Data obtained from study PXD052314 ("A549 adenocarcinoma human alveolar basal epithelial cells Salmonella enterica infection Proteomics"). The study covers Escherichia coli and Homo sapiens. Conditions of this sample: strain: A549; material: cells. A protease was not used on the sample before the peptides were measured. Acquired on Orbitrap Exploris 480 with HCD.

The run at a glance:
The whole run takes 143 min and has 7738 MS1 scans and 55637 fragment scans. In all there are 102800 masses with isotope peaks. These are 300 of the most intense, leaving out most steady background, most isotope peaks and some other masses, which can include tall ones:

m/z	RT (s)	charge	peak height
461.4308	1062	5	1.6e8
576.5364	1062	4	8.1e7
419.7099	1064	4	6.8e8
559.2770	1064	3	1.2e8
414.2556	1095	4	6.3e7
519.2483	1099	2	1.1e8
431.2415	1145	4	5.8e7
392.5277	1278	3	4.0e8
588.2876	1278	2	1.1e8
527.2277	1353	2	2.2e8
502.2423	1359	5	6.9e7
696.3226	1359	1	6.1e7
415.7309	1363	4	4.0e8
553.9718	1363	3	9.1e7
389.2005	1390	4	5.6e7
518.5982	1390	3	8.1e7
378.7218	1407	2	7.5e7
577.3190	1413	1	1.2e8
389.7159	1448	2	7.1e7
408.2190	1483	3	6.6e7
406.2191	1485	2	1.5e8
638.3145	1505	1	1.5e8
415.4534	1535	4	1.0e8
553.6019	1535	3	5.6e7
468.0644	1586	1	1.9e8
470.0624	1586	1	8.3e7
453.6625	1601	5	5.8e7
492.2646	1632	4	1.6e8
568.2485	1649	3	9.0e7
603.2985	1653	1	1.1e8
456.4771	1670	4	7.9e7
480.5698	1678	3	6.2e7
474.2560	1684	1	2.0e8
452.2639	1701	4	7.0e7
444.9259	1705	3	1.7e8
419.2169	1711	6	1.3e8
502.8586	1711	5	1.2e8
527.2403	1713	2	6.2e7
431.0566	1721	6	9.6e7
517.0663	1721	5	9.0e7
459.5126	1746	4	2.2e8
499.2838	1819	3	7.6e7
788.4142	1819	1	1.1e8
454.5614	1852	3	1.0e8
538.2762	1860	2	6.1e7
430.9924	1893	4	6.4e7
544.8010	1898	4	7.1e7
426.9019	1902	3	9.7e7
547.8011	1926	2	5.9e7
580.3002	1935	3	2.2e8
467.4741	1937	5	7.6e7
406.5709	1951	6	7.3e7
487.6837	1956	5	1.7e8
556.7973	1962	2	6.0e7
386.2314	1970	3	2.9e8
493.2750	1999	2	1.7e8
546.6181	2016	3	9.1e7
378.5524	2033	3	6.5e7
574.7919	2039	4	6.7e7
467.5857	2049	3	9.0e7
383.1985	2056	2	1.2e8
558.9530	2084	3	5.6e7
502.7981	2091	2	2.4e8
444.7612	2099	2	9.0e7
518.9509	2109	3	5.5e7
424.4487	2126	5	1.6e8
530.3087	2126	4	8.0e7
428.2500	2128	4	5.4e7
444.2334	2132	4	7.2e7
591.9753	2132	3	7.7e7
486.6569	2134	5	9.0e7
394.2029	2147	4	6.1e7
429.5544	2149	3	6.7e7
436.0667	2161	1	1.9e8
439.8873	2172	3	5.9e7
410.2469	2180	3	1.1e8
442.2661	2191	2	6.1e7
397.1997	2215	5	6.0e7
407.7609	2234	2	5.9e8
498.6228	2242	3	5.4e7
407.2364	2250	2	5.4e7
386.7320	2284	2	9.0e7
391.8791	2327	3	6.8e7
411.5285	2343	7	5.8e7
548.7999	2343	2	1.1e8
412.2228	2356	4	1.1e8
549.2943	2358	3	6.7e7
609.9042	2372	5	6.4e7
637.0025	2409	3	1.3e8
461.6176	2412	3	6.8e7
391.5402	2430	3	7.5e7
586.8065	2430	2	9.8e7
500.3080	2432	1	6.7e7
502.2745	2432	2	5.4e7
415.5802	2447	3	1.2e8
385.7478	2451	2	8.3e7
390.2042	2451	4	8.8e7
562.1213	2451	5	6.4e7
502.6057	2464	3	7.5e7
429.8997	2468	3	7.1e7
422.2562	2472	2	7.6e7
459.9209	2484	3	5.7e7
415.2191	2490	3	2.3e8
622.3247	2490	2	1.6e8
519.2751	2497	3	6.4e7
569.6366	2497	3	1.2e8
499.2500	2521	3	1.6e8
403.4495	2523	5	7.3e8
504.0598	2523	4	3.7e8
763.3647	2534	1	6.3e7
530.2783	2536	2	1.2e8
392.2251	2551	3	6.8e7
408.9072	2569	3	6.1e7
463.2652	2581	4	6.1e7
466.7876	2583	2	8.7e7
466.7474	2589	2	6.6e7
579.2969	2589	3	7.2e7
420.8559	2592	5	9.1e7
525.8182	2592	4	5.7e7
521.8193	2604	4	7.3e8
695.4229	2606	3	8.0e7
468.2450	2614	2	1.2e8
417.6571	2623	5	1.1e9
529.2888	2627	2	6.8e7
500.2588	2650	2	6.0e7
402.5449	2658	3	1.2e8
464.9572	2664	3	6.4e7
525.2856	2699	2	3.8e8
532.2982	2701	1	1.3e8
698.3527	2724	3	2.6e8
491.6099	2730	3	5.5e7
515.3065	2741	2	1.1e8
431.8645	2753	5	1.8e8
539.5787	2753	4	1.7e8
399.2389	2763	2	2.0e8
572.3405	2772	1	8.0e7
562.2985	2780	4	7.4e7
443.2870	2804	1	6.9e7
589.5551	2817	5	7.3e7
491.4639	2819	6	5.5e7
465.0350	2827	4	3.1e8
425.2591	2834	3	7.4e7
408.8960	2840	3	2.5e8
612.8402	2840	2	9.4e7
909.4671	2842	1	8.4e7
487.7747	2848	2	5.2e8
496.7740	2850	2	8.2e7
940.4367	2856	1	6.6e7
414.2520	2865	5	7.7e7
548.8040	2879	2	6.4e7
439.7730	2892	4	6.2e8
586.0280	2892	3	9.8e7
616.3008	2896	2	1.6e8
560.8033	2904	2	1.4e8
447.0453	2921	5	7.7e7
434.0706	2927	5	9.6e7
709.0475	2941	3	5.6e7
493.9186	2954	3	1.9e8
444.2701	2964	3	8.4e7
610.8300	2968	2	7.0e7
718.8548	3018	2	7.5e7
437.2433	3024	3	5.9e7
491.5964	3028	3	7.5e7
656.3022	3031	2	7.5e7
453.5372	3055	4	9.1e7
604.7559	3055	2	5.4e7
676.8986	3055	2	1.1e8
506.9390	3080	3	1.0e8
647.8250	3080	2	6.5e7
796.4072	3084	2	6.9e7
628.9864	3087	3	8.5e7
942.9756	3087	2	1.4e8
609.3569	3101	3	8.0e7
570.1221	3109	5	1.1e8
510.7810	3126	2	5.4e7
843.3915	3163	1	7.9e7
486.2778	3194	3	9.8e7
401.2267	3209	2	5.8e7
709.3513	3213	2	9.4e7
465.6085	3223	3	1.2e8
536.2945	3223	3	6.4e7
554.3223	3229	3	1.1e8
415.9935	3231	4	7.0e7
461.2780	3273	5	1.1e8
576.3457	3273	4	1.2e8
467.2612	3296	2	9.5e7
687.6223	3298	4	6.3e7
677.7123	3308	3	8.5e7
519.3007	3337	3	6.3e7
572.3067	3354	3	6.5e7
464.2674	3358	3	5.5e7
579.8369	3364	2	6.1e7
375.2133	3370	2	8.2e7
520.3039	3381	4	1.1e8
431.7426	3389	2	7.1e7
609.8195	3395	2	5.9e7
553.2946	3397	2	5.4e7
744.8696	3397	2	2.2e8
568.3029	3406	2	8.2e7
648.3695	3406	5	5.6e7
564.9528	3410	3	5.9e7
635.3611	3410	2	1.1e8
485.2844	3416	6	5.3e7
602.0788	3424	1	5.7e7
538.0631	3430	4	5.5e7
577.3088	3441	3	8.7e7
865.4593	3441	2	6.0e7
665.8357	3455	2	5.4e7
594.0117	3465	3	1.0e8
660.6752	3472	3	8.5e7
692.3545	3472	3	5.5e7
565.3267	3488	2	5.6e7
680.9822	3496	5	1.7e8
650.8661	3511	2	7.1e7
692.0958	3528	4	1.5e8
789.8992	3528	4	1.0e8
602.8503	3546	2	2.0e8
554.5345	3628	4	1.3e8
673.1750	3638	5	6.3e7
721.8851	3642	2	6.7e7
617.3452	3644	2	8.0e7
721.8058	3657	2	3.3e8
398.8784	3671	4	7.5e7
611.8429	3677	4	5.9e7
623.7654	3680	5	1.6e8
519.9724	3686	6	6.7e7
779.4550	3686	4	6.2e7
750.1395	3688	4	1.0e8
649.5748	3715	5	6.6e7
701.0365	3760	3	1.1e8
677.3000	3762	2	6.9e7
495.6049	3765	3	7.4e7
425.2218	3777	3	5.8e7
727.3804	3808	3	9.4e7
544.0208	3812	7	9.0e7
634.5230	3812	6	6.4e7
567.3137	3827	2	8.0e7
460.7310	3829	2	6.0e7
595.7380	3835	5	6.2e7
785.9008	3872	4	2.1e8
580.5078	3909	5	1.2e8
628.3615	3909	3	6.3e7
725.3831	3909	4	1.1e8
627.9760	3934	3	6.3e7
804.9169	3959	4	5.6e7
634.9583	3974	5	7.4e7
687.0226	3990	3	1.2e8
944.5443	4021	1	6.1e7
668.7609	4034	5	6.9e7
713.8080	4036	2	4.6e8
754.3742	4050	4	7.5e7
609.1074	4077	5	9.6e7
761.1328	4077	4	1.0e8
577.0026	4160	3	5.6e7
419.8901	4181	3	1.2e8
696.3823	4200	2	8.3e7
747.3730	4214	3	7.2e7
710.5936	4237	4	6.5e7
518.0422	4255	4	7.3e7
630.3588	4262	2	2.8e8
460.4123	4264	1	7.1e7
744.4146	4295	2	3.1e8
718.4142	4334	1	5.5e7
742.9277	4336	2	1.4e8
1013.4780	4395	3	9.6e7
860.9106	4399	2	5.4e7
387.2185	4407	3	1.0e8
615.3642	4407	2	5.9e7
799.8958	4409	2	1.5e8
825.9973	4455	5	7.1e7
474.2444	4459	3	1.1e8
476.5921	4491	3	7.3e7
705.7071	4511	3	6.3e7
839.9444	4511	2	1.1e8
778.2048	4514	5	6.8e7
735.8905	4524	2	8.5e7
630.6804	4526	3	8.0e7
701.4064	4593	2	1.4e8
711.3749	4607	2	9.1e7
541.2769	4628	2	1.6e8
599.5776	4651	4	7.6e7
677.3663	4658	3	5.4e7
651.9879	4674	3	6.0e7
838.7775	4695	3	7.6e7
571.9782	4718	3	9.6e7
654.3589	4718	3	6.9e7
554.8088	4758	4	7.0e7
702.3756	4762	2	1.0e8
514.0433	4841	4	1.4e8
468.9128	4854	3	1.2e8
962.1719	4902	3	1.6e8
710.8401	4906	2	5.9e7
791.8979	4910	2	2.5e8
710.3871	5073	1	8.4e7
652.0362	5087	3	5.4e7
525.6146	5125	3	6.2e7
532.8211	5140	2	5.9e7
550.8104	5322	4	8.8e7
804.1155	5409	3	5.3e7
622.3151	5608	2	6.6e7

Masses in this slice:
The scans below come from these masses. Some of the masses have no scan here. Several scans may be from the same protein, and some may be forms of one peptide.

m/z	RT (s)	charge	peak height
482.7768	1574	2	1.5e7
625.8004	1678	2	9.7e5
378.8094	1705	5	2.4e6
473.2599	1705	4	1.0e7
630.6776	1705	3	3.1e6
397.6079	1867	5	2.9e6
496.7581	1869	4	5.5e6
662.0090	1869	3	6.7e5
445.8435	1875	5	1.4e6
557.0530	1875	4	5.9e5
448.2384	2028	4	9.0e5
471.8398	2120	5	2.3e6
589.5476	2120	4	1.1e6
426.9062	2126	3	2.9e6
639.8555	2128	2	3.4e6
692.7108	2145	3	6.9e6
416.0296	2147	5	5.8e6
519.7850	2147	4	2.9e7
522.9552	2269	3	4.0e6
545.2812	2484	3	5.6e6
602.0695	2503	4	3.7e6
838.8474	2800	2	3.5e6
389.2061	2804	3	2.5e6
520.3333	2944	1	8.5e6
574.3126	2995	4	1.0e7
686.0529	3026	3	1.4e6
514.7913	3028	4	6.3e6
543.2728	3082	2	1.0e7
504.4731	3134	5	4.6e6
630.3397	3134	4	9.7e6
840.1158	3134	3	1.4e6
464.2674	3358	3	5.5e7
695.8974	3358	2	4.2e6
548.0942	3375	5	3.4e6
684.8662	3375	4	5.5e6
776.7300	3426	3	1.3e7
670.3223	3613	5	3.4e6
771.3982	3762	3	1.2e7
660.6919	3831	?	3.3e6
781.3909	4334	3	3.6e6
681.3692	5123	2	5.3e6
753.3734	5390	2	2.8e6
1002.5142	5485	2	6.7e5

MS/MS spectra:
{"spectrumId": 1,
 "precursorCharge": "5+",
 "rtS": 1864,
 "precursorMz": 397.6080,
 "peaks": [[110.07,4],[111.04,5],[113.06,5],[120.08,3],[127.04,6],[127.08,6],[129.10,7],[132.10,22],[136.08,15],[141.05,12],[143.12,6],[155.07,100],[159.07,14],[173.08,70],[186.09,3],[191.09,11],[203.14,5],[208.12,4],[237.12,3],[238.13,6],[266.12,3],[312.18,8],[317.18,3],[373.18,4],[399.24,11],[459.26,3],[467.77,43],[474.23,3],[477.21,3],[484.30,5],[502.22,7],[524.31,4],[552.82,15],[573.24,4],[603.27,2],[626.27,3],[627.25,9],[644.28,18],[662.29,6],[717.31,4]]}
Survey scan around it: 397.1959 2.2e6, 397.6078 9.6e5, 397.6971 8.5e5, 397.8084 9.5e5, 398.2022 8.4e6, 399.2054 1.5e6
Peak assignments: y8++ 467.77, y8+++ 312.18, y9++ 524.31, y10++ 552.82, b3+ 373.18, b4+ 502.22, b5+ 603.27, b6+ 717.31, y8-NH3++ 459.26, a4+ 474.23, imm(H) 110.07, imm(Y) 136.08
Candidate peptides: {"TRDETNYGIPQRALRGH": 0.90}
From: Small ribosomal subunit protein RACK1 (RACK1, P63244)

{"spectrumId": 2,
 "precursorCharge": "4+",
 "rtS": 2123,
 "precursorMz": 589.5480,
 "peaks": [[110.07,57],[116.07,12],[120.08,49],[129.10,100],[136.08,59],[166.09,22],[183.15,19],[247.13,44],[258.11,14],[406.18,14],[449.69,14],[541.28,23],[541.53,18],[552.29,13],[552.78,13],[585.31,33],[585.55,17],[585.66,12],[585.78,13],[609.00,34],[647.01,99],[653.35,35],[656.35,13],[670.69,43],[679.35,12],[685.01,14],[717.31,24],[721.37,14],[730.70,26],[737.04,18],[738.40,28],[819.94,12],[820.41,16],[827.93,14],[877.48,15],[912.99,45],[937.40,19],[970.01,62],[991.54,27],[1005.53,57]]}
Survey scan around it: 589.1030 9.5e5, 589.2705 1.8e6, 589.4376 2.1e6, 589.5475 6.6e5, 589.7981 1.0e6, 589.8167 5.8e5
Compared with scan 1, this peptide measures about 371.16 Da heavier. The peaks in common include scan 1's b6+. Shifted by that mass, divided by the ion's charge: that scan's y8++ to 653.35 (y11++ here), y10++ to 738.40 (y13++ here).
Peak assignments: y1+ 166.09, y11++ 653.35, y13++ 738.40, y14++ 819.94, b6+ 717.31, b8+ 937.40, b18+++ 685.01, b19+++ 730.70, imm(H) 110.07, imm(F) 120.08, imm(Y) 136.08
Candidate peptides: {"TRDETNYGIPQRALRGHSHF": 0.90}
From: Small ribosomal subunit protein RACK1 (RACK1, P63244)

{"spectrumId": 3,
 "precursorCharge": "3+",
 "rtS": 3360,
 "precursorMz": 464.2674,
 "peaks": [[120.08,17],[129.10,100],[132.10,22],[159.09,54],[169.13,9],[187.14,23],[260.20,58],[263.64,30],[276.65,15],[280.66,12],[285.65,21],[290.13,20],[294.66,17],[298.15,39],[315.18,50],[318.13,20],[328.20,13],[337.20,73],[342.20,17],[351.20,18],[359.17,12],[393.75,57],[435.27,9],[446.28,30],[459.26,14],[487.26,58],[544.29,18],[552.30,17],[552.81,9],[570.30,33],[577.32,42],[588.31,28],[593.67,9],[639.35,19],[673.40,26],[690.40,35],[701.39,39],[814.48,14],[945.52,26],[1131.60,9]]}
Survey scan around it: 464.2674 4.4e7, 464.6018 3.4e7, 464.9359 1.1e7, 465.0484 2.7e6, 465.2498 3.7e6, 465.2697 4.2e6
Peak assignments: y1+ 132.10, y2+ 260.20, y3+ 446.28, y4+ 577.32, y5+ 690.40, b3+ 359.17, b4+ 487.26, b5+ 588.31, b5++ 294.66, b6+ 701.39, b6++ 351.20, b7+ 814.48, b8+ 945.52, b9+ 1131.60, b5-H2O+ 570.30, b5-H2O++ 285.65, b6-H2O++ 342.20, a4+ 459.26, a6+ 673.40, internal-MW-CO 290.13, internal-WK 315.18, internal-MW 318.13, internal-IIMW 544.29, imm(W) 159.09
Candidate peptides: {"SRDKTIIMWKL": 0.99}
From: Small ribosomal subunit protein RACK1 (RACK1, P63244)

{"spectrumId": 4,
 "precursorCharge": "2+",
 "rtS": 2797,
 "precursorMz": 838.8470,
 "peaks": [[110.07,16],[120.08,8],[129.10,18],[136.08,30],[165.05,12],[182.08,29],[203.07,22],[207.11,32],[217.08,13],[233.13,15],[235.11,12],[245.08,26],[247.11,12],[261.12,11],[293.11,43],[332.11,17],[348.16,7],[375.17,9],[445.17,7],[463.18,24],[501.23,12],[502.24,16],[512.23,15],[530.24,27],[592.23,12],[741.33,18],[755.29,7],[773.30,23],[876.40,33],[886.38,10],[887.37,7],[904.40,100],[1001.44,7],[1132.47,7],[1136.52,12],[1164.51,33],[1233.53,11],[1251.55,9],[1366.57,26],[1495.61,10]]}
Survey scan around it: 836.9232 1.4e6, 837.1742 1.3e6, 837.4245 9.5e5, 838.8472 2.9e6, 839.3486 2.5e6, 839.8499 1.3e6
Peak assignments: y1+ 182.08, y6+ 773.30, b2+ 235.11, b5+ 530.24, b7+ 741.33, b8+ 904.40, b9+ 1001.44, b9++ 501.23, b10+ 1164.51, b11+ 1251.55, b12+ 1366.57, b13+ 1495.61, y2-H2O+ 293.11, y6-H2O+ 755.29, b4-H2O+ 375.17, b5-H2O+ 512.23, b8-H2O+ 886.38, b8-NH3+ 887.37, b11-H2O+ 1233.53, a2+ 207.11, a5+ 502.24, a8+ 876.40, a10+ 1136.52, internal-SD 203.07, internal-DE-CO 217.08, internal-YP-CO 233.13, internal-DE 245.08, internal-YP 261.12, internal-SDE 332.11, internal-PYSD 463.18, internal-PYSDE 592.23, imm(H) 110.07, imm(F) 120.08, imm(Y) 136.08
Candidate peptides: {"SFASHPNYPYSDEY": 0.99}
From: Aldo-keto reductase family 1 member C3 (AKR1C3, P42330)

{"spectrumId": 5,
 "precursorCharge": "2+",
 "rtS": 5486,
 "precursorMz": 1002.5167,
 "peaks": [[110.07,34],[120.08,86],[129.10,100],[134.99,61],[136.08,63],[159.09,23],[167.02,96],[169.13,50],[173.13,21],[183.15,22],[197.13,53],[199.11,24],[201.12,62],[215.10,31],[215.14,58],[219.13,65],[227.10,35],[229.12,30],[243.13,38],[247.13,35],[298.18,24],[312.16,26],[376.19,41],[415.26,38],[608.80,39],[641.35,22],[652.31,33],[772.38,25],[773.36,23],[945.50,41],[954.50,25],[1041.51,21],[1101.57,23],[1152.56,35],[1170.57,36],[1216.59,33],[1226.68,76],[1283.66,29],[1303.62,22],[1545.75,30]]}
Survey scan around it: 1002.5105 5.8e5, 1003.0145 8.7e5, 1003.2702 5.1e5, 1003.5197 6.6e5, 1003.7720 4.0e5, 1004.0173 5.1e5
Peak assignments: y2+ 247.13, b2+ 243.13, b11+ 1170.57, b12+ 1283.66, b14+ 1545.75, y2-H2O+ 229.12, b3-H2O+ 312.16, b11-H2O+ 1152.56, a2+ 215.14, internal-LSP 298.18, internal-IFD 376.19, imm(F) 120.08
Candidate peptides: {"ELSPTDENGKVIFDIVDL": 0.90}
From: Aldo-keto reductase family 1 member C3 (AKR1C3, P42330)

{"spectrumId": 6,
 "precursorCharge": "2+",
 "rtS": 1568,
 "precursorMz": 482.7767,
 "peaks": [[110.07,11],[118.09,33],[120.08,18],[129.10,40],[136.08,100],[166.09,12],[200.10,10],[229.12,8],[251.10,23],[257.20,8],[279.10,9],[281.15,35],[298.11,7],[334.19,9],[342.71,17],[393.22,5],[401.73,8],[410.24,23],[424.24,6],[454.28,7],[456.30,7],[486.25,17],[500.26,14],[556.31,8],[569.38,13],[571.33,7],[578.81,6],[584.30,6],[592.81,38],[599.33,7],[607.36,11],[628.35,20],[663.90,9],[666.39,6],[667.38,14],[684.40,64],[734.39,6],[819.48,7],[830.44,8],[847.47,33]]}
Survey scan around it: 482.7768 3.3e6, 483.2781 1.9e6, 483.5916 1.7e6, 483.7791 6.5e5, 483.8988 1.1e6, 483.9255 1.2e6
Peak assignments: y1+ 118.09, y2+ 281.15, b2+ 257.20, b4+ 456.30, b5+ 569.38, b6+ 684.40, b6++ 342.71, b7+ 847.47, b7++ 424.24, b6-H2O+ 666.39, b6-NH3+ 667.38, b6-NH3++ 334.19, b7-NH3+ 830.44, a7+ 819.48, internal-AQ 200.10, internal-LD 229.12, internal-DY-CO 251.10, internal-DY 279.10, imm(Y) 136.08
Candidate peptides: {"KKAQLDYV": 0.99}
From: Aldo-keto reductase family 1 member C3 (AKR1C3, P42330)

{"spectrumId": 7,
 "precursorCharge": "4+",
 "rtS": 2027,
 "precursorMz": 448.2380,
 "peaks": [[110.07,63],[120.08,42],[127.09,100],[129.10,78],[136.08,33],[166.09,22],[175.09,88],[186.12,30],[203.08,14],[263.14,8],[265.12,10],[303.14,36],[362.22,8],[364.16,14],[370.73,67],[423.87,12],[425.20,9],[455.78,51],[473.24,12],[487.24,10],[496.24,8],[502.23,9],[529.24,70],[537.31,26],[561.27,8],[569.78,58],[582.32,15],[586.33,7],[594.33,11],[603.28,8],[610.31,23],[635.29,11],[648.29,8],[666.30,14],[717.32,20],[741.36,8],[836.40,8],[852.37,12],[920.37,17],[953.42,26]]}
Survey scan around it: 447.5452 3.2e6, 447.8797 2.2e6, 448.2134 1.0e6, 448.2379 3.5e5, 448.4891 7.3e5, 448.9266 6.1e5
Relative to scan 1, the neutral mass is about 194.08 Da lighter. Shared peaks include scan 1's b4+, b5+ and b6+. Moved by the same mass, divided by the ion's charge: scan 1's y8++ to 370.73 (y6++ here), y10++ to 455.78 (y8++ here).
Peak assignments: y6++ 370.73, y8++ 455.78, y9++ 537.31, y10++ 594.33, b4+ 502.23, b5+ 603.28, b6+ 717.32, y6-NH3++ 362.22, b8-NH3+ 920.37, imm(Y) 136.08
Candidate peptides: {"TRDETNYGIPQRALR": 0.90}
From: Small ribosomal subunit protein RACK1 (RACK1, P63244)

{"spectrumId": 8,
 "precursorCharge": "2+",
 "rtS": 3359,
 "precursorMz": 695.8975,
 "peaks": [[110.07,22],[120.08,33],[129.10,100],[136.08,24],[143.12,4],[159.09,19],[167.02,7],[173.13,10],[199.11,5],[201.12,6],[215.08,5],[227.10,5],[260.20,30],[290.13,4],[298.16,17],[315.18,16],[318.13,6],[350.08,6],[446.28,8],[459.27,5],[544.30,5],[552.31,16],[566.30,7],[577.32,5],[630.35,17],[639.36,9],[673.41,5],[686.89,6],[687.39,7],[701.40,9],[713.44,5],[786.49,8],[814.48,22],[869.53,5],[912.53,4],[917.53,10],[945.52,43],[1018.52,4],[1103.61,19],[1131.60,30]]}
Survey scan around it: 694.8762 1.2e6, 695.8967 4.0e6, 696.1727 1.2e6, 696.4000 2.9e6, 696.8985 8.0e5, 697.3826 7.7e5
Same neutral mass as scan 3, in a different charge state and at about the same time. The peaks in common include that scan's b6+, b7+, b8+, b9+, y2+, y3+ and y4+.
Peak assignments: y2+ 260.20, y3+ 446.28, y4+ 577.32, b6+ 701.40, b7+ 814.48, b8+ 945.52, b9+ 1131.60, b9++ 566.30, b10++ 630.35, a7+ 786.49, a8+ 917.53, a9+ 1103.61, p-H2O++ 686.89, internal-TIIM 459.27, imm(W) 159.09, p-H2O++ iso1 687.39
Candidate peptides: {"SRDKTIIMWKL": 0.99}
From: Small ribosomal subunit protein RACK1 (RACK1, P63244)

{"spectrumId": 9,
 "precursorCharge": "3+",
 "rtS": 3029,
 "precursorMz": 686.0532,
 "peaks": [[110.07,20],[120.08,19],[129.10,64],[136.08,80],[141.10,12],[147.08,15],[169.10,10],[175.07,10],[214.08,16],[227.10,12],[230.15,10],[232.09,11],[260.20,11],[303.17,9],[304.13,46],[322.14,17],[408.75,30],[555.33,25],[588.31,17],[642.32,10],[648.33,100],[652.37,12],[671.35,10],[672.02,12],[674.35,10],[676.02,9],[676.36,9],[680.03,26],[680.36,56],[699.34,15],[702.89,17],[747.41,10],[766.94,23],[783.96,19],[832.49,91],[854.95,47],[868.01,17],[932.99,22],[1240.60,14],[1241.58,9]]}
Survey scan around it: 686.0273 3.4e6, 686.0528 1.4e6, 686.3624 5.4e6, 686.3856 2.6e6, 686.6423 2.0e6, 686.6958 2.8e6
Peak assignments: y2+ 260.20, y14++ 783.96, y15++ 832.49, y16++ 868.01, b3+ 322.14, b3-H2O+ 304.13, imm(Y) 136.08
Candidate peptides: {"GTYAPPEVPRSKALEVTKL": 0.60}
From: Aldo-keto reductase family 1 member C3 (AKR1C3, P42330), if the peptide is right

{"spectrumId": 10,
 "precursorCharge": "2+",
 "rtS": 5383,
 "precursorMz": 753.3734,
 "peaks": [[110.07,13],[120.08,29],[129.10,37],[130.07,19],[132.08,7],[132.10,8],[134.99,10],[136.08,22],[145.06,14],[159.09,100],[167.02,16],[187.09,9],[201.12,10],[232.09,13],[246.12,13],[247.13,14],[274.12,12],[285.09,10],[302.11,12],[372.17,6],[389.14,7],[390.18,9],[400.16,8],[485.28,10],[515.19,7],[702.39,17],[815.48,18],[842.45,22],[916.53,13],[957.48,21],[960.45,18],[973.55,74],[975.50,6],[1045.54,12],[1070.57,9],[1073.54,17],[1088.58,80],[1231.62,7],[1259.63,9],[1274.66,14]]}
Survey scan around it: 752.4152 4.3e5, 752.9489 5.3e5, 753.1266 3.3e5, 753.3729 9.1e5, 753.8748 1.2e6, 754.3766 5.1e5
Peak assignments: y1+ 132.10, y2+ 247.13, y5+ 702.39, y6+ 815.48, y7+ 916.53, y8+ 973.55, y9+ 1088.58, y10+ 1274.66, b2+ 145.06, b3+ 232.09, b9+ 960.45, b10+ 1073.54, b11+ 1259.63, y9-H2O+ 1070.57, b4-H2O+ 400.16, b5-H2O+ 515.19, a10+ 1045.54, internal-SW-CO 246.12, internal-SW 274.12, internal-WD 302.11, internal-SWD 389.14, imm(W) 159.09
Candidate peptides: {"SGSWDGTLRLWDL": 0.99}
From: Small ribosomal subunit protein RACK1 (RACK1, P63244)

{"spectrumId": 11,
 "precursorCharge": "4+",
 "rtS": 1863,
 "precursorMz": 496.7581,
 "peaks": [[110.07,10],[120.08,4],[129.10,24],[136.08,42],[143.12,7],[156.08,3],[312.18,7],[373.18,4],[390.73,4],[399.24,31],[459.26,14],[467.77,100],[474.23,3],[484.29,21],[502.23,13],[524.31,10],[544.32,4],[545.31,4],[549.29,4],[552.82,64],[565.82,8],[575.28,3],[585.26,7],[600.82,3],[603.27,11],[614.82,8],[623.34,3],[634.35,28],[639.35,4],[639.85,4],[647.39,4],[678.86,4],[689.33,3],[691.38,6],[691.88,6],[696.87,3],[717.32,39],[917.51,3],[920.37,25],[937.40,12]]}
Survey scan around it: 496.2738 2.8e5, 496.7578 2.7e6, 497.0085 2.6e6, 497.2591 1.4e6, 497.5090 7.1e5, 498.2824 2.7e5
Same neutral mass as scan 1, in a different charge state and at about the same time. Recurring here: scan 1's b3+, b4+, b5+, b6+, y8++, y8+++, y9++ and y10++.
Peak assignments: y1+ 156.08, y8++ 467.77, y8+++ 312.18, y9++ 524.31, y10++ 552.82, y11++ 634.35, y12++ 691.38, b3+ 373.18, b4+ 502.23, b5+ 603.27, b6+ 717.32, b8+ 937.40, y8-NH3+ 917.51, y8-NH3++ 459.26, b5-H2O+ 585.26, b8-NH3+ 920.37, a4+ 474.23, a5+ 575.28, imm(H) 110.07, imm(Y) 136.08, y12++ iso1 691.88
Candidate peptides: {"TRDETNYGIPQRALRGH": 0.99}
From: Small ribosomal subunit protein RACK1 (RACK1, P63244)

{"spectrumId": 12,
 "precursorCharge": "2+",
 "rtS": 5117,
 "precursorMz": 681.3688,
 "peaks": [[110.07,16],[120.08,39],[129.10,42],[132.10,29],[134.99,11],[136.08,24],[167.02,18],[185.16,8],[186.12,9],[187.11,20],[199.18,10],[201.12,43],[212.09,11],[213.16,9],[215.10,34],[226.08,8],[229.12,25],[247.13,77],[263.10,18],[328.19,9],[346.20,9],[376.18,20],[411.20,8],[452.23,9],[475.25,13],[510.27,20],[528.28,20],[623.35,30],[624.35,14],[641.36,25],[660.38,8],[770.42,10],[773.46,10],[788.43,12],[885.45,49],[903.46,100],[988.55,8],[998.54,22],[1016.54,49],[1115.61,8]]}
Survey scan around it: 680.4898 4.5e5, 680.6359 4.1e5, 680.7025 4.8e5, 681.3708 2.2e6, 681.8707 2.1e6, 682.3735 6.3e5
Compared with scan 5, the neutral mass is about 642.30 Da lighter. Shared peaks include that scan's y2+. Shifted by that mass: scan 5's b11+ to 528.28 (b5+ here), b12+ to 641.36 (b6+ here), b14+ to 903.46 (b8+ here).
Peak assignments: y1+ 132.10, y2+ 247.13, y3+ 346.20, b5+ 528.28, b6+ 641.36, b7+ 788.43, b8+ 903.46, b8++ 452.23, b9+ 1016.54, b10+ 1115.61, y2-H2O+ 229.12, y3-H2O+ 328.19, b2-H2O+ 226.08, b4-H2O+ 411.20, b5-H2O+ 510.27, b6-H2O+ 623.35, b7-H2O+ 770.42, b8-H2O+ 885.45, b9-H2O+ 998.54, a9+ 988.55, internal-VI-CO 185.16, internal-GK 186.12, internal-VD-CO 187.11, internal-VI 213.16, internal-VD 215.10, internal-FD 263.10, internal-IFD 376.18, internal-VIFD 475.25, imm(F) 120.08
Candidate peptides: {"ENGKVIFDIVDL": 0.99}
From: Aldo-keto reductase family 1 member C3 (AKR1C3, P42330)

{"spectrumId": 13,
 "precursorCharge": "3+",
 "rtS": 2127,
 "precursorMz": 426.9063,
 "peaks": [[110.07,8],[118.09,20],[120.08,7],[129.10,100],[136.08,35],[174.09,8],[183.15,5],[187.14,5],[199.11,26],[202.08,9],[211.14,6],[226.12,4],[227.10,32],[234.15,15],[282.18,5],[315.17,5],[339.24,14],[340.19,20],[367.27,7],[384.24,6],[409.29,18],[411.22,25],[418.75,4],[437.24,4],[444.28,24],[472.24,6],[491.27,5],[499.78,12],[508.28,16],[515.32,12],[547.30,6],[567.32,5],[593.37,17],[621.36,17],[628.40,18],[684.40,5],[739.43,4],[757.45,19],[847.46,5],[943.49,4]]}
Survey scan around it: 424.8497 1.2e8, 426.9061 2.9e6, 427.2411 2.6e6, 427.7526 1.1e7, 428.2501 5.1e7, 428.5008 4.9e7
Peak assignments: y1+ 118.09, b2+ 202.08, b3+ 315.17, b9++ 499.78, b9-NH3++ 491.27, a2+ 174.09, imm(Y) 136.08
Candidate peptides: {"NSLKKAQLDYV": 0.90}
From: Aldo-keto reductase family 1 member C3 (AKR1C3, P42330)

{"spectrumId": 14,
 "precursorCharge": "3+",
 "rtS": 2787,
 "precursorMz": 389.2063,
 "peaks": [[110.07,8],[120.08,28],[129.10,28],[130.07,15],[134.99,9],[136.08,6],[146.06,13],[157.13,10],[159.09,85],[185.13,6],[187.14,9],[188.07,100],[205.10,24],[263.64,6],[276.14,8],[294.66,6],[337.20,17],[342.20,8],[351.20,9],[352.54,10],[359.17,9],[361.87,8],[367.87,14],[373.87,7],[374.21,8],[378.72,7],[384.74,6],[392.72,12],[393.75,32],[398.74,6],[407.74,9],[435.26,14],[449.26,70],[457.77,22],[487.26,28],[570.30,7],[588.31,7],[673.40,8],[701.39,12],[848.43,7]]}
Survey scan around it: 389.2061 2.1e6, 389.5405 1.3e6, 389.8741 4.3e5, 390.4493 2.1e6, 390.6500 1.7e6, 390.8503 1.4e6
Compared with scan 3, the neutral mass is about 225.18 Da lighter. The peaks in common include that scan's b3+, b4+, b5+, b5++, b6+ and b6++.
Peak assignments: y1+ 205.10, b3+ 359.17, b4+ 487.26, b5+ 588.31, b5++ 294.66, b6+ 701.39, b6++ 351.20, b7++ 407.74, b5-H2O+ 570.30, b6-H2O++ 342.20, b7-H2O++ 398.74, a6+ 673.40, p-CH4SO+++ 367.87, imm(W) 159.09
Candidate peptides: {"SRDKTIIM[Oxidation]W": 0.99}
From: Small ribosomal subunit protein RACK1 (RACK1, P63244)

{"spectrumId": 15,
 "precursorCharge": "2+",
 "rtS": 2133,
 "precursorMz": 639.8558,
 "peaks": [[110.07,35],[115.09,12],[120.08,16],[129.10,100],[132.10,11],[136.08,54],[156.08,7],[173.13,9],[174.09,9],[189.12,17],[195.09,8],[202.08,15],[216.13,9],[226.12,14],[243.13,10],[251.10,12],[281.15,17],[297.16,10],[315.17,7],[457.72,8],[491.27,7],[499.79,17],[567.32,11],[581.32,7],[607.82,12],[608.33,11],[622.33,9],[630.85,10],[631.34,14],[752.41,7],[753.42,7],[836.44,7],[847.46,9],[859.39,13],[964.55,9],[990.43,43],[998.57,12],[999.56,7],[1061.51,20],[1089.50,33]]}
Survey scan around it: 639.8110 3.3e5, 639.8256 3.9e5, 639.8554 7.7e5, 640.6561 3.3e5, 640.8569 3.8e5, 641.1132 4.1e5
Same neutral mass as scan 13, at another charge and at about the same time. Recurring here: scan 13's b2+, b3+ and b9++.
Peak assignments: y2+ 281.15, y7+ 836.44, y8+ 964.55, b2+ 202.08, b3+ 315.17, b9+ 998.57, b9++ 499.79, b10++ 581.32, b3-H2O+ 297.16, b7-NH3+ 753.42, b9-NH3++ 491.27, a2+ 174.09, p-H2O++ 630.85, p-NH3++ 631.34, imm(Y) 136.08
Candidate peptides: {"NSLKKAQLDYV": 0.99}
From: Aldo-keto reductase family 1 member C3 (AKR1C3, P42330)

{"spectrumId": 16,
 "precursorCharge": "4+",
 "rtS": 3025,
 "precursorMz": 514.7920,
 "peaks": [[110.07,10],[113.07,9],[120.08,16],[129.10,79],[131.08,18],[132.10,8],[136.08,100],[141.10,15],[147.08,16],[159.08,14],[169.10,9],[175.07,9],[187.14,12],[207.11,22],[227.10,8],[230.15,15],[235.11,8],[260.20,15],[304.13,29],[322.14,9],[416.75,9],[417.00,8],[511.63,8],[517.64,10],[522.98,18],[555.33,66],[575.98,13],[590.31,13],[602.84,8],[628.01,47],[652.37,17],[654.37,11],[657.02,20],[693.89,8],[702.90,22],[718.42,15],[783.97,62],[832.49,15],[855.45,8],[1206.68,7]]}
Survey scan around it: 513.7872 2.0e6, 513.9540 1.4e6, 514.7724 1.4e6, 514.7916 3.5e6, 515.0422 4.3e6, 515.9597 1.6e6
Peak assignments: y1+ 132.10, y2+ 260.20, y14++ 783.97, y14+++ 522.98, y15++ 832.49, y15+++ 555.33, b2+ 159.08, b3+ 322.14, b3-H2O+ 304.13, a2+ 131.08, internal-AP-CO 141.10, internal-AP 169.10, internal-YA-CO 207.11, internal-PE 227.10, internal-TK 230.15, internal-YA 235.11, imm(Y) 136.08
Candidate peptides: {"GTYAPPEVPRSKALEVTKL": 0.90}
From: Aldo-keto reductase family 1 member C3 (AKR1C3, P42330)

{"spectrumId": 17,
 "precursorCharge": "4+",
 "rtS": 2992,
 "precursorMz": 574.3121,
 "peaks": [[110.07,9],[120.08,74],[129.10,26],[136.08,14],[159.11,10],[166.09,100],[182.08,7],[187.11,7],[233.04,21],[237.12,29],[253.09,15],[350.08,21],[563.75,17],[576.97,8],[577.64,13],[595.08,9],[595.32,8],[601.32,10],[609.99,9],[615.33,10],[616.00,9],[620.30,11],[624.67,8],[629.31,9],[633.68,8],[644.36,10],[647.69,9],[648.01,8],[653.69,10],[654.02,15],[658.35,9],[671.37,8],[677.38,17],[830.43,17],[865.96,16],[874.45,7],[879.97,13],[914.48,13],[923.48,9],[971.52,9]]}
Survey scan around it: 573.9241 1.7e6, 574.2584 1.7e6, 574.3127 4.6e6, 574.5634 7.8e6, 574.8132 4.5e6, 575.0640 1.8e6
Peak assignments: y1+ 166.09, y2+ 237.12, b12++ 658.35, b15++ 830.43, b16++ 879.97, b17+++ 624.67, b18+++ 653.69, b18-NH3++ 971.52, internal-SV-CO 159.11, internal-SV 187.11, imm(H) 110.07, imm(F) 120.08, b18+++ iso1 654.02
Candidate peptides: {"TTGTTTRRFVGHTKDVLSVAF": 0.90}
From: Small ribosomal subunit protein RACK1 (RACK1, P63244)

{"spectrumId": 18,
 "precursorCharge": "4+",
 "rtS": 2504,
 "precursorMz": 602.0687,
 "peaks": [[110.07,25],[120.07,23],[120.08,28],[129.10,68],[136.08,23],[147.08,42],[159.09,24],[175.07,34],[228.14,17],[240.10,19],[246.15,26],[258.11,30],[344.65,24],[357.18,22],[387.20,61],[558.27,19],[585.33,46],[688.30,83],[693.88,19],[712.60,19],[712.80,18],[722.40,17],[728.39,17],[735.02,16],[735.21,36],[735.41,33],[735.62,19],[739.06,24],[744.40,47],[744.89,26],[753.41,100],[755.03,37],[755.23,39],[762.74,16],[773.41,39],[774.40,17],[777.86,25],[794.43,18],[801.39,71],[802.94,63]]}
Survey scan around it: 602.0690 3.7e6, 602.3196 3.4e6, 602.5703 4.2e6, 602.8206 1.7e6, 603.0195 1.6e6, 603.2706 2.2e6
Peak assignments: y1+ 120.07, y13++ 753.41, y14++ 802.94, y19+++ 744.40, y20+++ 773.41, b2+ 175.07, b6+ 688.30, b6++ 344.65, b7+ 801.39, b20+++ 762.74, y13-NH3++ 744.89, y14-NH3++ 794.43, a2+ 147.08, imm(W) 159.09
Candidate peptides: {"SSDNRQIVSGSRDKTIKLWNT": 0.90}
From: Small ribosomal subunit protein RACK1 (RACK1, P63244)

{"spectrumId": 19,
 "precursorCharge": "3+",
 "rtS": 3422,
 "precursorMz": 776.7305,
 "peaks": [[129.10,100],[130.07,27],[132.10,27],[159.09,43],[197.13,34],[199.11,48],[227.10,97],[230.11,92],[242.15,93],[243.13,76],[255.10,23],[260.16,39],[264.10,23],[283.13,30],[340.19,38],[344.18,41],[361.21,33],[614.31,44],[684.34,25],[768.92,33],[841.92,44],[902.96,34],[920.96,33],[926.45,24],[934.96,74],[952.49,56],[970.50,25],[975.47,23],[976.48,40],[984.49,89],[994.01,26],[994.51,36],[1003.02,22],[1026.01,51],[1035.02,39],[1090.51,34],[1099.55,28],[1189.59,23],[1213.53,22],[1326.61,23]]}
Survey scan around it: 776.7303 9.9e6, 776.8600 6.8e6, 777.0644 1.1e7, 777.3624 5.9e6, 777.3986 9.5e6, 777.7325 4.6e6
Peak assignments: y1+ 132.10, y2+ 260.16, y3+ 361.21, b8+ 975.47, b10+ 1189.59, b15++ 841.92, b16++ 934.96, b17++ 984.49, b18++ 1035.02, y2-H2O+ 242.15, y2-NH3+ 243.13, y3-NH3+ 344.18, b2-H2O+ 255.10, b16-NH3++ 926.45, b18-H2O++ 1026.01, imm(W) 159.09
Candidate peptides: {"[Acetyl]-TEQM[Oxidation]TLRGTLKGHNGWVTQI": 0.90}
From: Small ribosomal subunit protein RACK1 (RACK1, P63244)

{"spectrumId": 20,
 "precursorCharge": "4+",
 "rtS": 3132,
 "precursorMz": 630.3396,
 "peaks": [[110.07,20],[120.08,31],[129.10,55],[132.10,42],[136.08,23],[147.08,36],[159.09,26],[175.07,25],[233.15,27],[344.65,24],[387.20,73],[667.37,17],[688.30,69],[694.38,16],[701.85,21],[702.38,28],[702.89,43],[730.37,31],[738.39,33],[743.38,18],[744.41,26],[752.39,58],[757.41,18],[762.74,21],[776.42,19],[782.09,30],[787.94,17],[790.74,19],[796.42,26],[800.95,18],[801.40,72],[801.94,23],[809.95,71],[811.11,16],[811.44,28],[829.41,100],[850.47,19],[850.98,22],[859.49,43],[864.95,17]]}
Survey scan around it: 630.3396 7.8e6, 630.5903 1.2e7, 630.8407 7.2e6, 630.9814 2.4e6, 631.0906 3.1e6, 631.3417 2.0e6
Relative to scan 18, this peptide measures about 113.08 Da heavier. Recurring here: scan 18's b2+, b6+, b6++, b7+ and b20+++. Shifted by that mass, divided by the ion's charge: scan 18's y1+ to 233.15 (y2+ here), y13++ to 809.95 (y14++ here), y14++ to 859.49 (y15++ here), y19+++ to 782.09 (y20+++ here), y20+++ to 811.11 (y21+++ here).
Peak assignments: y1+ 132.10, y2+ 233.15, y14++ 809.95, y15++ 859.49, y20+++ 782.09, y21+++ 811.11, b2+ 175.07, b6+ 688.30, b6++ 344.65, b7+ 801.40, b13++ 701.85, b20+++ 762.74, b21+++ 796.42, y14-H2O++ 800.95, y15-H2O++ 850.47, y15-NH3++ 850.98, a2+ 147.08, imm(W) 159.09, y21+++ iso1 811.44
Candidate peptides: {"SSDNRQIVSGSRDKTIKLWNTL": 0.90}
From: Small ribosomal subunit protein RACK1 (RACK1, P63244)

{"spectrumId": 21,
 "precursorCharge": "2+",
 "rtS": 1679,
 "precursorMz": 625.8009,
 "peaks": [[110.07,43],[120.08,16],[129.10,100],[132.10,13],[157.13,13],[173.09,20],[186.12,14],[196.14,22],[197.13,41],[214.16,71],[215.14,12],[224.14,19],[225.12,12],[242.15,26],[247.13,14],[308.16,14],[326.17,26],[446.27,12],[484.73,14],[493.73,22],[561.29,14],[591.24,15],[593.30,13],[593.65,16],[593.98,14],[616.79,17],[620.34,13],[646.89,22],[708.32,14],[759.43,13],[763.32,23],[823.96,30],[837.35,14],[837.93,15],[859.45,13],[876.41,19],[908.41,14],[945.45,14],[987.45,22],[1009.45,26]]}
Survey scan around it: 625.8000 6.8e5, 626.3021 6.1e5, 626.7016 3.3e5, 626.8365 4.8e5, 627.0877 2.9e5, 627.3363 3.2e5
Peak assignments: y2+ 247.13, y4+ 446.27, y5+ 593.30, y6+ 708.32, y7+ 837.35, y8+ 908.41, y9+ 1009.45, b2+ 242.15, y9-CH4SO+ 945.45, b2-H2O+ 224.14, b2-NH3+ 225.12, b3-NH3+ 326.17, b9-NH3+ 987.45, b9-H2O++ 493.73, a2+ 214.16, p-H2O++ 616.79
Candidate peptides: {"QLTAEDM[Oxidation]KAID": 0.99}
From: Aldo-keto reductase family 1 member C3 (AKR1C3, P42330)

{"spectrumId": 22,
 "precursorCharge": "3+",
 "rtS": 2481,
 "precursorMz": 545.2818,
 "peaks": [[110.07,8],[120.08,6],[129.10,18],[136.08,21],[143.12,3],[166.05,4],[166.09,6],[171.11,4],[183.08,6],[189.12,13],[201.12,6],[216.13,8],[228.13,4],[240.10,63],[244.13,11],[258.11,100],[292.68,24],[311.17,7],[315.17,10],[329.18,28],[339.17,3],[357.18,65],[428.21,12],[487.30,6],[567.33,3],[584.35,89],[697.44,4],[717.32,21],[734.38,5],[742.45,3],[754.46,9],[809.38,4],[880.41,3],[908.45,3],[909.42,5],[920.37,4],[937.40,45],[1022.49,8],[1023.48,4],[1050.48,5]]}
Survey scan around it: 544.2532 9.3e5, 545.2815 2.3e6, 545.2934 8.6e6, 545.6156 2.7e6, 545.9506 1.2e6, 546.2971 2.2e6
Compared with scan 11, the neutral mass is about 350.18 Da lighter. The peaks in common include scan 11's b6+ and b8+. Shifted by that mass, divided by the ion's charge: that scan's y8++ to 292.68 (y5++ here).
Peak assignments: y4+ 487.30, y5+ 584.35, y5++ 292.68, y7+ 754.46, b6+ 717.32, b8+ 937.40, b9+ 1050.48, y5-NH3+ 567.33, b8-NH3+ 920.37, a9+ 1022.49, imm(Y) 136.08
Candidate peptides: {"TRDETNYGIPQRAL": 0.90}
From: Small ribosomal subunit protein RACK1 (RACK1, P63244)

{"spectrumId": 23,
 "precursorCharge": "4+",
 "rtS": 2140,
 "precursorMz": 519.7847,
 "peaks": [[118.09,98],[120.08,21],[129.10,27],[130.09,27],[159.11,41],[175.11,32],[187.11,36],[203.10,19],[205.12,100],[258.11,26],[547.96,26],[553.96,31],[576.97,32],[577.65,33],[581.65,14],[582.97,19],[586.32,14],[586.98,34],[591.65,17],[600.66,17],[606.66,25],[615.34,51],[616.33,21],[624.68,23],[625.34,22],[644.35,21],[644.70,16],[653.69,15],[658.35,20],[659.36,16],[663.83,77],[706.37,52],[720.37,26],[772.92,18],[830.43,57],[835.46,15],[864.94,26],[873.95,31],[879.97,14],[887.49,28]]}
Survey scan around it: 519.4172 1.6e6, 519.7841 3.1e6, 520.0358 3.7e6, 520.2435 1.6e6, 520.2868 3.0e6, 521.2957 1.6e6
Compared with scan 17, this peptide measures about 218.11 Da lighter. Recurring here: scan 17's b12++, b15++, b16++, b17+++ and b18+++.
Peak assignments: y1+ 118.09, y2+ 205.12, y17+++ 625.34, b2+ 203.10, b12++ 658.35, b14++ 772.92, b15++ 830.43, b15+++ 553.96, b16++ 879.97, b16+++ 586.98, b17+++ 624.68, b18+++ 653.69, y2-H2O+ 187.11, a2+ 175.11, imm(F) 120.08
Candidate peptides: {"TTGTTTRRFVGHTKDVLSV": 0.90}
From: Small ribosomal subunit protein RACK1 (RACK1, P63244)

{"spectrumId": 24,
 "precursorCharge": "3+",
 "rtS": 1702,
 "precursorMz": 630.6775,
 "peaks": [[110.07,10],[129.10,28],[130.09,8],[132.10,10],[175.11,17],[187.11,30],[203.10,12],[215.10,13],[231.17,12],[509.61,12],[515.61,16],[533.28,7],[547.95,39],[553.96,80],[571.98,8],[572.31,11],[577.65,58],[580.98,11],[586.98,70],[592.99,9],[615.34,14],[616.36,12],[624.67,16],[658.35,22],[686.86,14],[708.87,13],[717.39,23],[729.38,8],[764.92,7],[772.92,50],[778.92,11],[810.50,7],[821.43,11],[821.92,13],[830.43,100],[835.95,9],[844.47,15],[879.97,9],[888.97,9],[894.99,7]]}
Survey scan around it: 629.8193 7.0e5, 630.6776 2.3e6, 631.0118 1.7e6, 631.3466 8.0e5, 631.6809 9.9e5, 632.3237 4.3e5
Relative to scan 23, the neutral mass is about 186.10 Da lighter. Recurring here: that scan's b2+, b12++, b14++, b15++ and b16++.
Peak assignments: y1+ 132.10, y2+ 231.17, y15++ 844.47, y16++ 894.99, b2+ 203.10, b12++ 658.35, b13++ 708.87, b14++ 772.92, b15++ 830.43, b16++ 879.97, y15-NH3++ 835.95, b15-H2O++ 821.43, b15-NH3++ 821.92, a2+ 175.11, p-H2O+++ 624.67, imm(H) 110.07
Candidate peptides: {"TTGTTTRRFVGHTKDVL": 0.90}
From: Small ribosomal subunit protein RACK1 (RACK1, P63244)

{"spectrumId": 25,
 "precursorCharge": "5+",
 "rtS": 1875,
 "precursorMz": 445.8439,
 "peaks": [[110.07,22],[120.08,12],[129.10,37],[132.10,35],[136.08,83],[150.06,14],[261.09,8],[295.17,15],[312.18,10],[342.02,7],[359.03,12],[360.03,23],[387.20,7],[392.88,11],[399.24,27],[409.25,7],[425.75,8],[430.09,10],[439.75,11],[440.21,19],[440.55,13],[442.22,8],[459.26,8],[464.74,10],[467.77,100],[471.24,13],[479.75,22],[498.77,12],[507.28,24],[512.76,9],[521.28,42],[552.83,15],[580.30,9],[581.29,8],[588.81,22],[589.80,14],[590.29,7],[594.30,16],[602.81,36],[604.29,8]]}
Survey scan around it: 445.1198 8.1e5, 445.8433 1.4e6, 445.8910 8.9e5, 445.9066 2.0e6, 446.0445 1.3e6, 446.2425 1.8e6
Compared with scan 1, the neutral mass is about 241.18 Da heavier. Shared peaks include that scan's y8++, y8+++ and y10++.
Peak assignments: y8++ 467.77, y8+++ 312.18, y10++ 552.83, b8++ 479.75, b10++ 589.80, y8-NH3++ 459.26, b8-NH3++ 471.24, b10-NH3++ 581.29, imm(H) 110.07, imm(Y) 136.08
Candidate peptides: {"KLTRDETNYGIPQRALRGH": 0.60}
From: Small ribosomal subunit protein RACK1 (RACK1, P63244), if the peptide is right

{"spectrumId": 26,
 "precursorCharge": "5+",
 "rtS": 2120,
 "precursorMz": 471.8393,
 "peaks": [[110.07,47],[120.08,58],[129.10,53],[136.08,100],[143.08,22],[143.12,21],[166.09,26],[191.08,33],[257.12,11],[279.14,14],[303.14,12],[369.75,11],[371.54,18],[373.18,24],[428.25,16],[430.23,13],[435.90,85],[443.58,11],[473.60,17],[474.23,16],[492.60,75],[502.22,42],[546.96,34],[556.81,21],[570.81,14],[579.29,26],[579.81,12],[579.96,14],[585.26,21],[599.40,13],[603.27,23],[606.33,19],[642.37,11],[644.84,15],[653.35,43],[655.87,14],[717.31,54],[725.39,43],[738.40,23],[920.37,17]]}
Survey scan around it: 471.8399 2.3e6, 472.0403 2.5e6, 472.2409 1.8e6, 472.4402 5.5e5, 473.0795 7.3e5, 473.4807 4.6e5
Same neutral mass as scan 2, at another charge and at about the same time. The peaks in common include that scan's b6+, y1+, y11++ and y13++.
Peak assignments: y1+ 166.09, y2+ 303.14, y11++ 653.35, y11+++ 435.90, y12+++ 473.60, y13++ 738.40, y13+++ 492.60, y14+++ 546.96, b3+ 373.18, b5+ 603.27, b6+ 717.31, y11-NH3++ 644.84, b5-H2O+ 585.26, b8-NH3+ 920.37, imm(H) 110.07, imm(F) 120.08, imm(Y) 136.08
Candidate peptides: {"TRDETNYGIPQRALRGHSHF": 0.90}
From: Small ribosomal subunit protein RACK1 (RACK1, P63244)

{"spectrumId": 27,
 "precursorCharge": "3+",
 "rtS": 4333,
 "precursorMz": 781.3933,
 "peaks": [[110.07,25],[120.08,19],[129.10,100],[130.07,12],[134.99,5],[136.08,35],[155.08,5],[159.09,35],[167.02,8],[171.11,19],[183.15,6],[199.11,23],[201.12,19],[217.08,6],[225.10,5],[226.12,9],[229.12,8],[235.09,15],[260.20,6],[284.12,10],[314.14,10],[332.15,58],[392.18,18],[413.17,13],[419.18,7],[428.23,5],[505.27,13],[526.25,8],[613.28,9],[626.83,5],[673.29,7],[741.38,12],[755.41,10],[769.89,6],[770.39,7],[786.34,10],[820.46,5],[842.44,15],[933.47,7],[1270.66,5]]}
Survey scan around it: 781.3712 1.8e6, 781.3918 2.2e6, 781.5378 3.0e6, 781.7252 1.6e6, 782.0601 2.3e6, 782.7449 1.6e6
Peak assignments: y2+ 235.09, y3+ 332.15, y4+ 419.18, b2+ 229.12, b3+ 392.18, b4+ 505.27, b6+ 755.41, b7+ 842.44, b11+ 1270.66, y2-H2O+ 217.08, y3-H2O+ 314.14, b11-H2O++ 626.83, a2+ 201.12, internal-PG 155.08, internal-PT-CO 171.11, internal-PT 199.11, internal-HS 225.10, internal-PGE 284.12, internal-PGEE 413.17, internal-PGEEL 526.25, internal-PGEELS 613.28, imm(H) 110.07, imm(Y) 136.08
Candidate peptides: {"DLYLIHSPMSLKPGEELSPTD": 0.90}
From: Aldo-keto reductase family 1 member C3 (AKR1C3, P42330)

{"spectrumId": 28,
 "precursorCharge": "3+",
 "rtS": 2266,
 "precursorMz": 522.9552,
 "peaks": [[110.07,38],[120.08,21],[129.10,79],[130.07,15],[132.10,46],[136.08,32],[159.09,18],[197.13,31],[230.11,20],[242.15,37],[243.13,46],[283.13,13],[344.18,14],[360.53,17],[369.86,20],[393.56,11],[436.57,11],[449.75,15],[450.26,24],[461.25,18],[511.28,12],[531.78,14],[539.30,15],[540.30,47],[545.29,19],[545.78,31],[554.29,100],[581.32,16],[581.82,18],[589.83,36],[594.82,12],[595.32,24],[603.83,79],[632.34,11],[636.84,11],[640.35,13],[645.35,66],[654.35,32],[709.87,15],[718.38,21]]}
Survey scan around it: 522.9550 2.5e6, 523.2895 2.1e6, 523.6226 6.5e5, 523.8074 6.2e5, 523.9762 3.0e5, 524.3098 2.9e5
Compared with scan 19, the neutral mass is about 761.33 Da lighter. Recurring here: that scan's y1+. Moved by the same mass, divided by the ion's charge: scan 19's b15++ to 461.25 (b9++ here), b16++ to 554.29 (b10++ here), b17++ to 603.83 (b11++ here), b18++ to 654.35 (b12++ here).
Peak assignments: y1+ 132.10, b9++ 461.25, b10++ 554.29, b11++ 603.83, b12++ 654.35, b13++ 718.38, y2-H2O+ 242.15, y2-NH3+ 243.13, y3-NH3+ 344.18, b10-H2O++ 545.29, b10-NH3++ 545.78, b11-H2O++ 594.82, b11-NH3++ 595.32, b12-H2O++ 645.35, b13-NH3++ 709.87, internal-TQ 230.11, imm(H) 110.07, imm(W) 159.09
Candidate peptides: {"RGTLKGHNGWVTQI": 0.90}
From: Small ribosomal subunit protein RACK1 (RACK1, P63244)

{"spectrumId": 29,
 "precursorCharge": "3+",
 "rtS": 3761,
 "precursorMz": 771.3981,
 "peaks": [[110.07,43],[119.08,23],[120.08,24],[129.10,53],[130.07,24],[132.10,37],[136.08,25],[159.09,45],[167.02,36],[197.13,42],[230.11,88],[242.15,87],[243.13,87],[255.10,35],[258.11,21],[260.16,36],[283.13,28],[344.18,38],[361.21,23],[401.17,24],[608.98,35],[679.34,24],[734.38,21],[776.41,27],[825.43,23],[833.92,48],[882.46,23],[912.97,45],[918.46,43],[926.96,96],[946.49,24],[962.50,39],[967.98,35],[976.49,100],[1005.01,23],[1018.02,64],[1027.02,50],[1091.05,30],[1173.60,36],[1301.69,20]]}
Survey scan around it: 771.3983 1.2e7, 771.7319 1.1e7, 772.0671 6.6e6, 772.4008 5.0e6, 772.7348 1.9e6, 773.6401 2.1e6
Against scan 19, this peptide measures about 16.00 Da lighter. Recurring here: that scan's y1+, y2+ and y3+. Moved by the same mass, divided by the ion's charge: scan 19's b10+ to 1173.60, b15++ to 833.92, b16++ to 926.96, b17++ to 976.49, b18++ to 1027.02.
Peak assignments: y1+ 132.10, y2+ 260.16, y3+ 361.21, b3+ 401.17, b10+ 1173.60, b11+ 1301.69, b15++ 833.92, b16++ 926.96, b17++ 976.49, b18++ 1027.02, b19++ 1091.05, y2-H2O+ 242.15, y2-NH3+ 243.13, y3-NH3+ 344.18, b2-H2O+ 255.10, b16-NH3++ 918.46, b17-NH3++ 967.98, b18-H2O++ 1018.02, internal-TQ 230.11, internal-EQ 258.11, imm(H) 110.07, imm(W) 159.09
Candidate peptides: {"[Acetyl]-TEQMTLRGTLKGHNGWVTQI": 0.90}
From: Small ribosomal subunit protein RACK1 (RACK1, P63244)

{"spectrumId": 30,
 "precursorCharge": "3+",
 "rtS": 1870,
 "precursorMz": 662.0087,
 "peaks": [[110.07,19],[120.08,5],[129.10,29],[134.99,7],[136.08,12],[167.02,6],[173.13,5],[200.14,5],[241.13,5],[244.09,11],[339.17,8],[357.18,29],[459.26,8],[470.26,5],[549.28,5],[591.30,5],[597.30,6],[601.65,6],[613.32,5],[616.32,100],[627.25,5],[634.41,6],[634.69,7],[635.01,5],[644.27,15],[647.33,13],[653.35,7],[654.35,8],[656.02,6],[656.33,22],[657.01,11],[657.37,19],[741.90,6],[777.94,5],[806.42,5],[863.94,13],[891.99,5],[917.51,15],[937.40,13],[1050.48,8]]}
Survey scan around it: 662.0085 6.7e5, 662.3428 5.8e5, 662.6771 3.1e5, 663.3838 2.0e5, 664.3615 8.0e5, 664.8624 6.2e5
Peak assignments: y13++ 741.90, y14++ 806.42, y15++ 863.94, b8+ 937.40, b9+ 1050.48, y8-NH3+ 917.51, y8-NH3++ 459.26, b2-NH3+ 241.13, p-H2O+++ 656.02, p-NH3+++ 656.33, imm(H) 110.07, imm(Y) 136.08
Candidate peptides: {"TRDETNYGIPQRALRGH": 0.90}
From: Small ribosomal subunit protein RACK1 (RACK1, P63244)

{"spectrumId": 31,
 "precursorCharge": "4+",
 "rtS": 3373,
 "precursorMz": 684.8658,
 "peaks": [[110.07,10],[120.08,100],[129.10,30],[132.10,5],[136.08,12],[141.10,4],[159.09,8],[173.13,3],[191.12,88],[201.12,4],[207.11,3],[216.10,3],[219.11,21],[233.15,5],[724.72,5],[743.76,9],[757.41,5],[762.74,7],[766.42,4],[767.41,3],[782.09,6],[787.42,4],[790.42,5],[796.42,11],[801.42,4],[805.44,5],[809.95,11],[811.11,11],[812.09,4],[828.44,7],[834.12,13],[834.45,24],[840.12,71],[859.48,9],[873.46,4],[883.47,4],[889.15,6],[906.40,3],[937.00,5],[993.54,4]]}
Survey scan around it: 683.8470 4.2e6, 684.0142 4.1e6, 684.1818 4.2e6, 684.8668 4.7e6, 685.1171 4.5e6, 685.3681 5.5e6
Relative to scan 20, this peptide measures about 218.10 Da heavier. Recurring here: that scan's y1+, y2+, y14++, y15++, y20+++ and y21+++. Shifted by that mass: scan 20's b6+ to 906.40 (b8+ here).
Peak assignments: y1+ 132.10, y2+ 233.15, y13++ 766.42, y14++ 809.95, y15++ 859.48, y19+++ 743.76, y20+++ 782.09, y21+++ 811.11, y22+++ 840.12, y23+++ 889.15, b2+ 219.11, b8+ 906.40, a2+ 191.12, internal-NT 216.10, imm(F) 120.08, imm(W) 159.09
Candidate peptides: {"AFSSDNRQIVSGSRDKTIKLWNTL": 0.90}
From: Small ribosomal subunit protein RACK1 (RACK1, P63244)

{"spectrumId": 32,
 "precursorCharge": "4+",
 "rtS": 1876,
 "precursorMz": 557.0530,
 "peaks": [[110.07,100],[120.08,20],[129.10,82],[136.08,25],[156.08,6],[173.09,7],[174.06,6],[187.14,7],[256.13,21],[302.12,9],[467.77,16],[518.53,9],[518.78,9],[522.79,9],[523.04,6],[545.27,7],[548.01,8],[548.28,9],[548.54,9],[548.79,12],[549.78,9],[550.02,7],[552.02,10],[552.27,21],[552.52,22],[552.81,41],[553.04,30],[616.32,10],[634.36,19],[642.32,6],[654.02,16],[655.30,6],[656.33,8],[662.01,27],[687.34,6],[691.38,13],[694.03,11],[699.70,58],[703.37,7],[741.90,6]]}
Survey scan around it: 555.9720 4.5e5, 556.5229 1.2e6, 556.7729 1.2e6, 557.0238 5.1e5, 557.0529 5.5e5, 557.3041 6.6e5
Against scan 11, the neutral mass is about 241.18 Da heavier. Shared peaks include scan 11's y1+, y8++, y11++ and y12++.
Peak assignments: y1+ 156.08, y8++ 467.77, y11++ 634.36, y12++ 691.38, y13++ 741.90, y17+++ 662.01, y18+++ 699.70, imm(H) 110.07, imm(Y) 136.08
Candidate peptides: {"KLTRDETNYGIPQRALRGH": 0.90}
From: Small ribosomal subunit protein RACK1 (RACK1, P63244)

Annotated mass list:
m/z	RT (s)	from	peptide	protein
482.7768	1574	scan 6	KKAQLDYV	AKR1C3
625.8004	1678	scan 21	QLTAEDM[Oxidation]KAID	AKR1C3
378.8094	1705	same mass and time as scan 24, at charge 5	TTGTTTRRFVGHTKDVL	RACK1
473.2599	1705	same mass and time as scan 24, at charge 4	TTGTTTRRFVGHTKDVL	RACK1
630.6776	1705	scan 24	TTGTTTRRFVGHTKDVL	RACK1
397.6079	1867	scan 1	TRDETNYGIPQRALRGH	RACK1
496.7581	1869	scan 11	TRDETNYGIPQRALRGH	RACK1
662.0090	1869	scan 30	TRDETNYGIPQRALRGH	RACK1
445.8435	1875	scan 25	KLTRDETNYGIPQRALRGH (uncertain)	RACK1, if the peptide is right
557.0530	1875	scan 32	KLTRDETNYGIPQRALRGH	RACK1
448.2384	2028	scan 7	TRDETNYGIPQRALR	RACK1
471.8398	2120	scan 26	TRDETNYGIPQRALRGHSHF	RACK1
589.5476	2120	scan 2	TRDETNYGIPQRALRGHSHF	RACK1
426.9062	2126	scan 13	NSLKKAQLDYV	AKR1C3
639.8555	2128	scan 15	NSLKKAQLDYV	AKR1C3
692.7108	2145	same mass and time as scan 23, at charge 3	TTGTTTRRFVGHTKDVLSV	RACK1
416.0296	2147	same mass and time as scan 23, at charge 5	TTGTTTRRFVGHTKDVLSV	RACK1
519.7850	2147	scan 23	TTGTTTRRFVGHTKDVLSV	RACK1
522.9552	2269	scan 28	RGTLKGHNGWVTQI	RACK1
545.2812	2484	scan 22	TRDETNYGIPQRAL	RACK1
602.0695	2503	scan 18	SSDNRQIVSGSRDKTIKLWNT	RACK1
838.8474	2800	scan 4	SFASHPNYPYSDEY	AKR1C3
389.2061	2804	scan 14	SRDKTIIM[Oxidation]W	RACK1
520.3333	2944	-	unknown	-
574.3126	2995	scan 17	TTGTTTRRFVGHTKDVLSVAF	RACK1
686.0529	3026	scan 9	GTYAPPEVPRSKALEVTKL (uncertain)	AKR1C3, if the peptide is right
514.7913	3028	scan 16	GTYAPPEVPRSKALEVTKL	AKR1C3
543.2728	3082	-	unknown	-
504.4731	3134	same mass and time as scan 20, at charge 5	SSDNRQIVSGSRDKTIKLWNTL	RACK1
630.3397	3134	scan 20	SSDNRQIVSGSRDKTIKLWNTL	RACK1
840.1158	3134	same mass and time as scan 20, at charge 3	SSDNRQIVSGSRDKTIKLWNTL	RACK1
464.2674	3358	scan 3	SRDKTIIMWKL	RACK1
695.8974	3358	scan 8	SRDKTIIMWKL	RACK1
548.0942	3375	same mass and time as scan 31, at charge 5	AFSSDNRQIVSGSRDKTIKLWNTL	RACK1
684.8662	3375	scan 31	AFSSDNRQIVSGSRDKTIKLWNTL	RACK1
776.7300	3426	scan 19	[Acetyl]-TEQM[Oxidation]TLRGTLKGHNGWVTQI	RACK1
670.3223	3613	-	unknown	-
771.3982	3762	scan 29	[Acetyl]-TEQMTLRGTLKGHNGWVTQI	RACK1
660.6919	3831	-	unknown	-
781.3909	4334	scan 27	DLYLIHSPMSLKPGEELSPTD	AKR1C3
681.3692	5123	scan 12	ENGKVIFDIVDL	AKR1C3
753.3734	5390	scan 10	SGSWDGTLRLWDL	RACK1
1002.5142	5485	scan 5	ELSPTDENGKVIFDIVDL	AKR1C3

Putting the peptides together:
- Scans 1, 2, 3, 7, 8, 10, 11, 14, 17, 18, 19, 20, 22, 23, 24, 26, 28, 29, 30, 31 and 32: 16 peptides of Small ribosomal subunit protein RACK1 (RACK1, P63244). These scans cover residues 2-21, 35-65 and 80-135 of its 317 residues. Scan 25 may belong here too.
- Scans 4, 5, 6, 12, 13, 15, 16, 21 and 27: 8 peptides of Aldo-keto reductase family 1 member C3 (AKR1C3, P42330). These scans cover residues 22-40, 101-144, 287-297 and 310-323 of its 323 residues. Scan 9 may belong here too.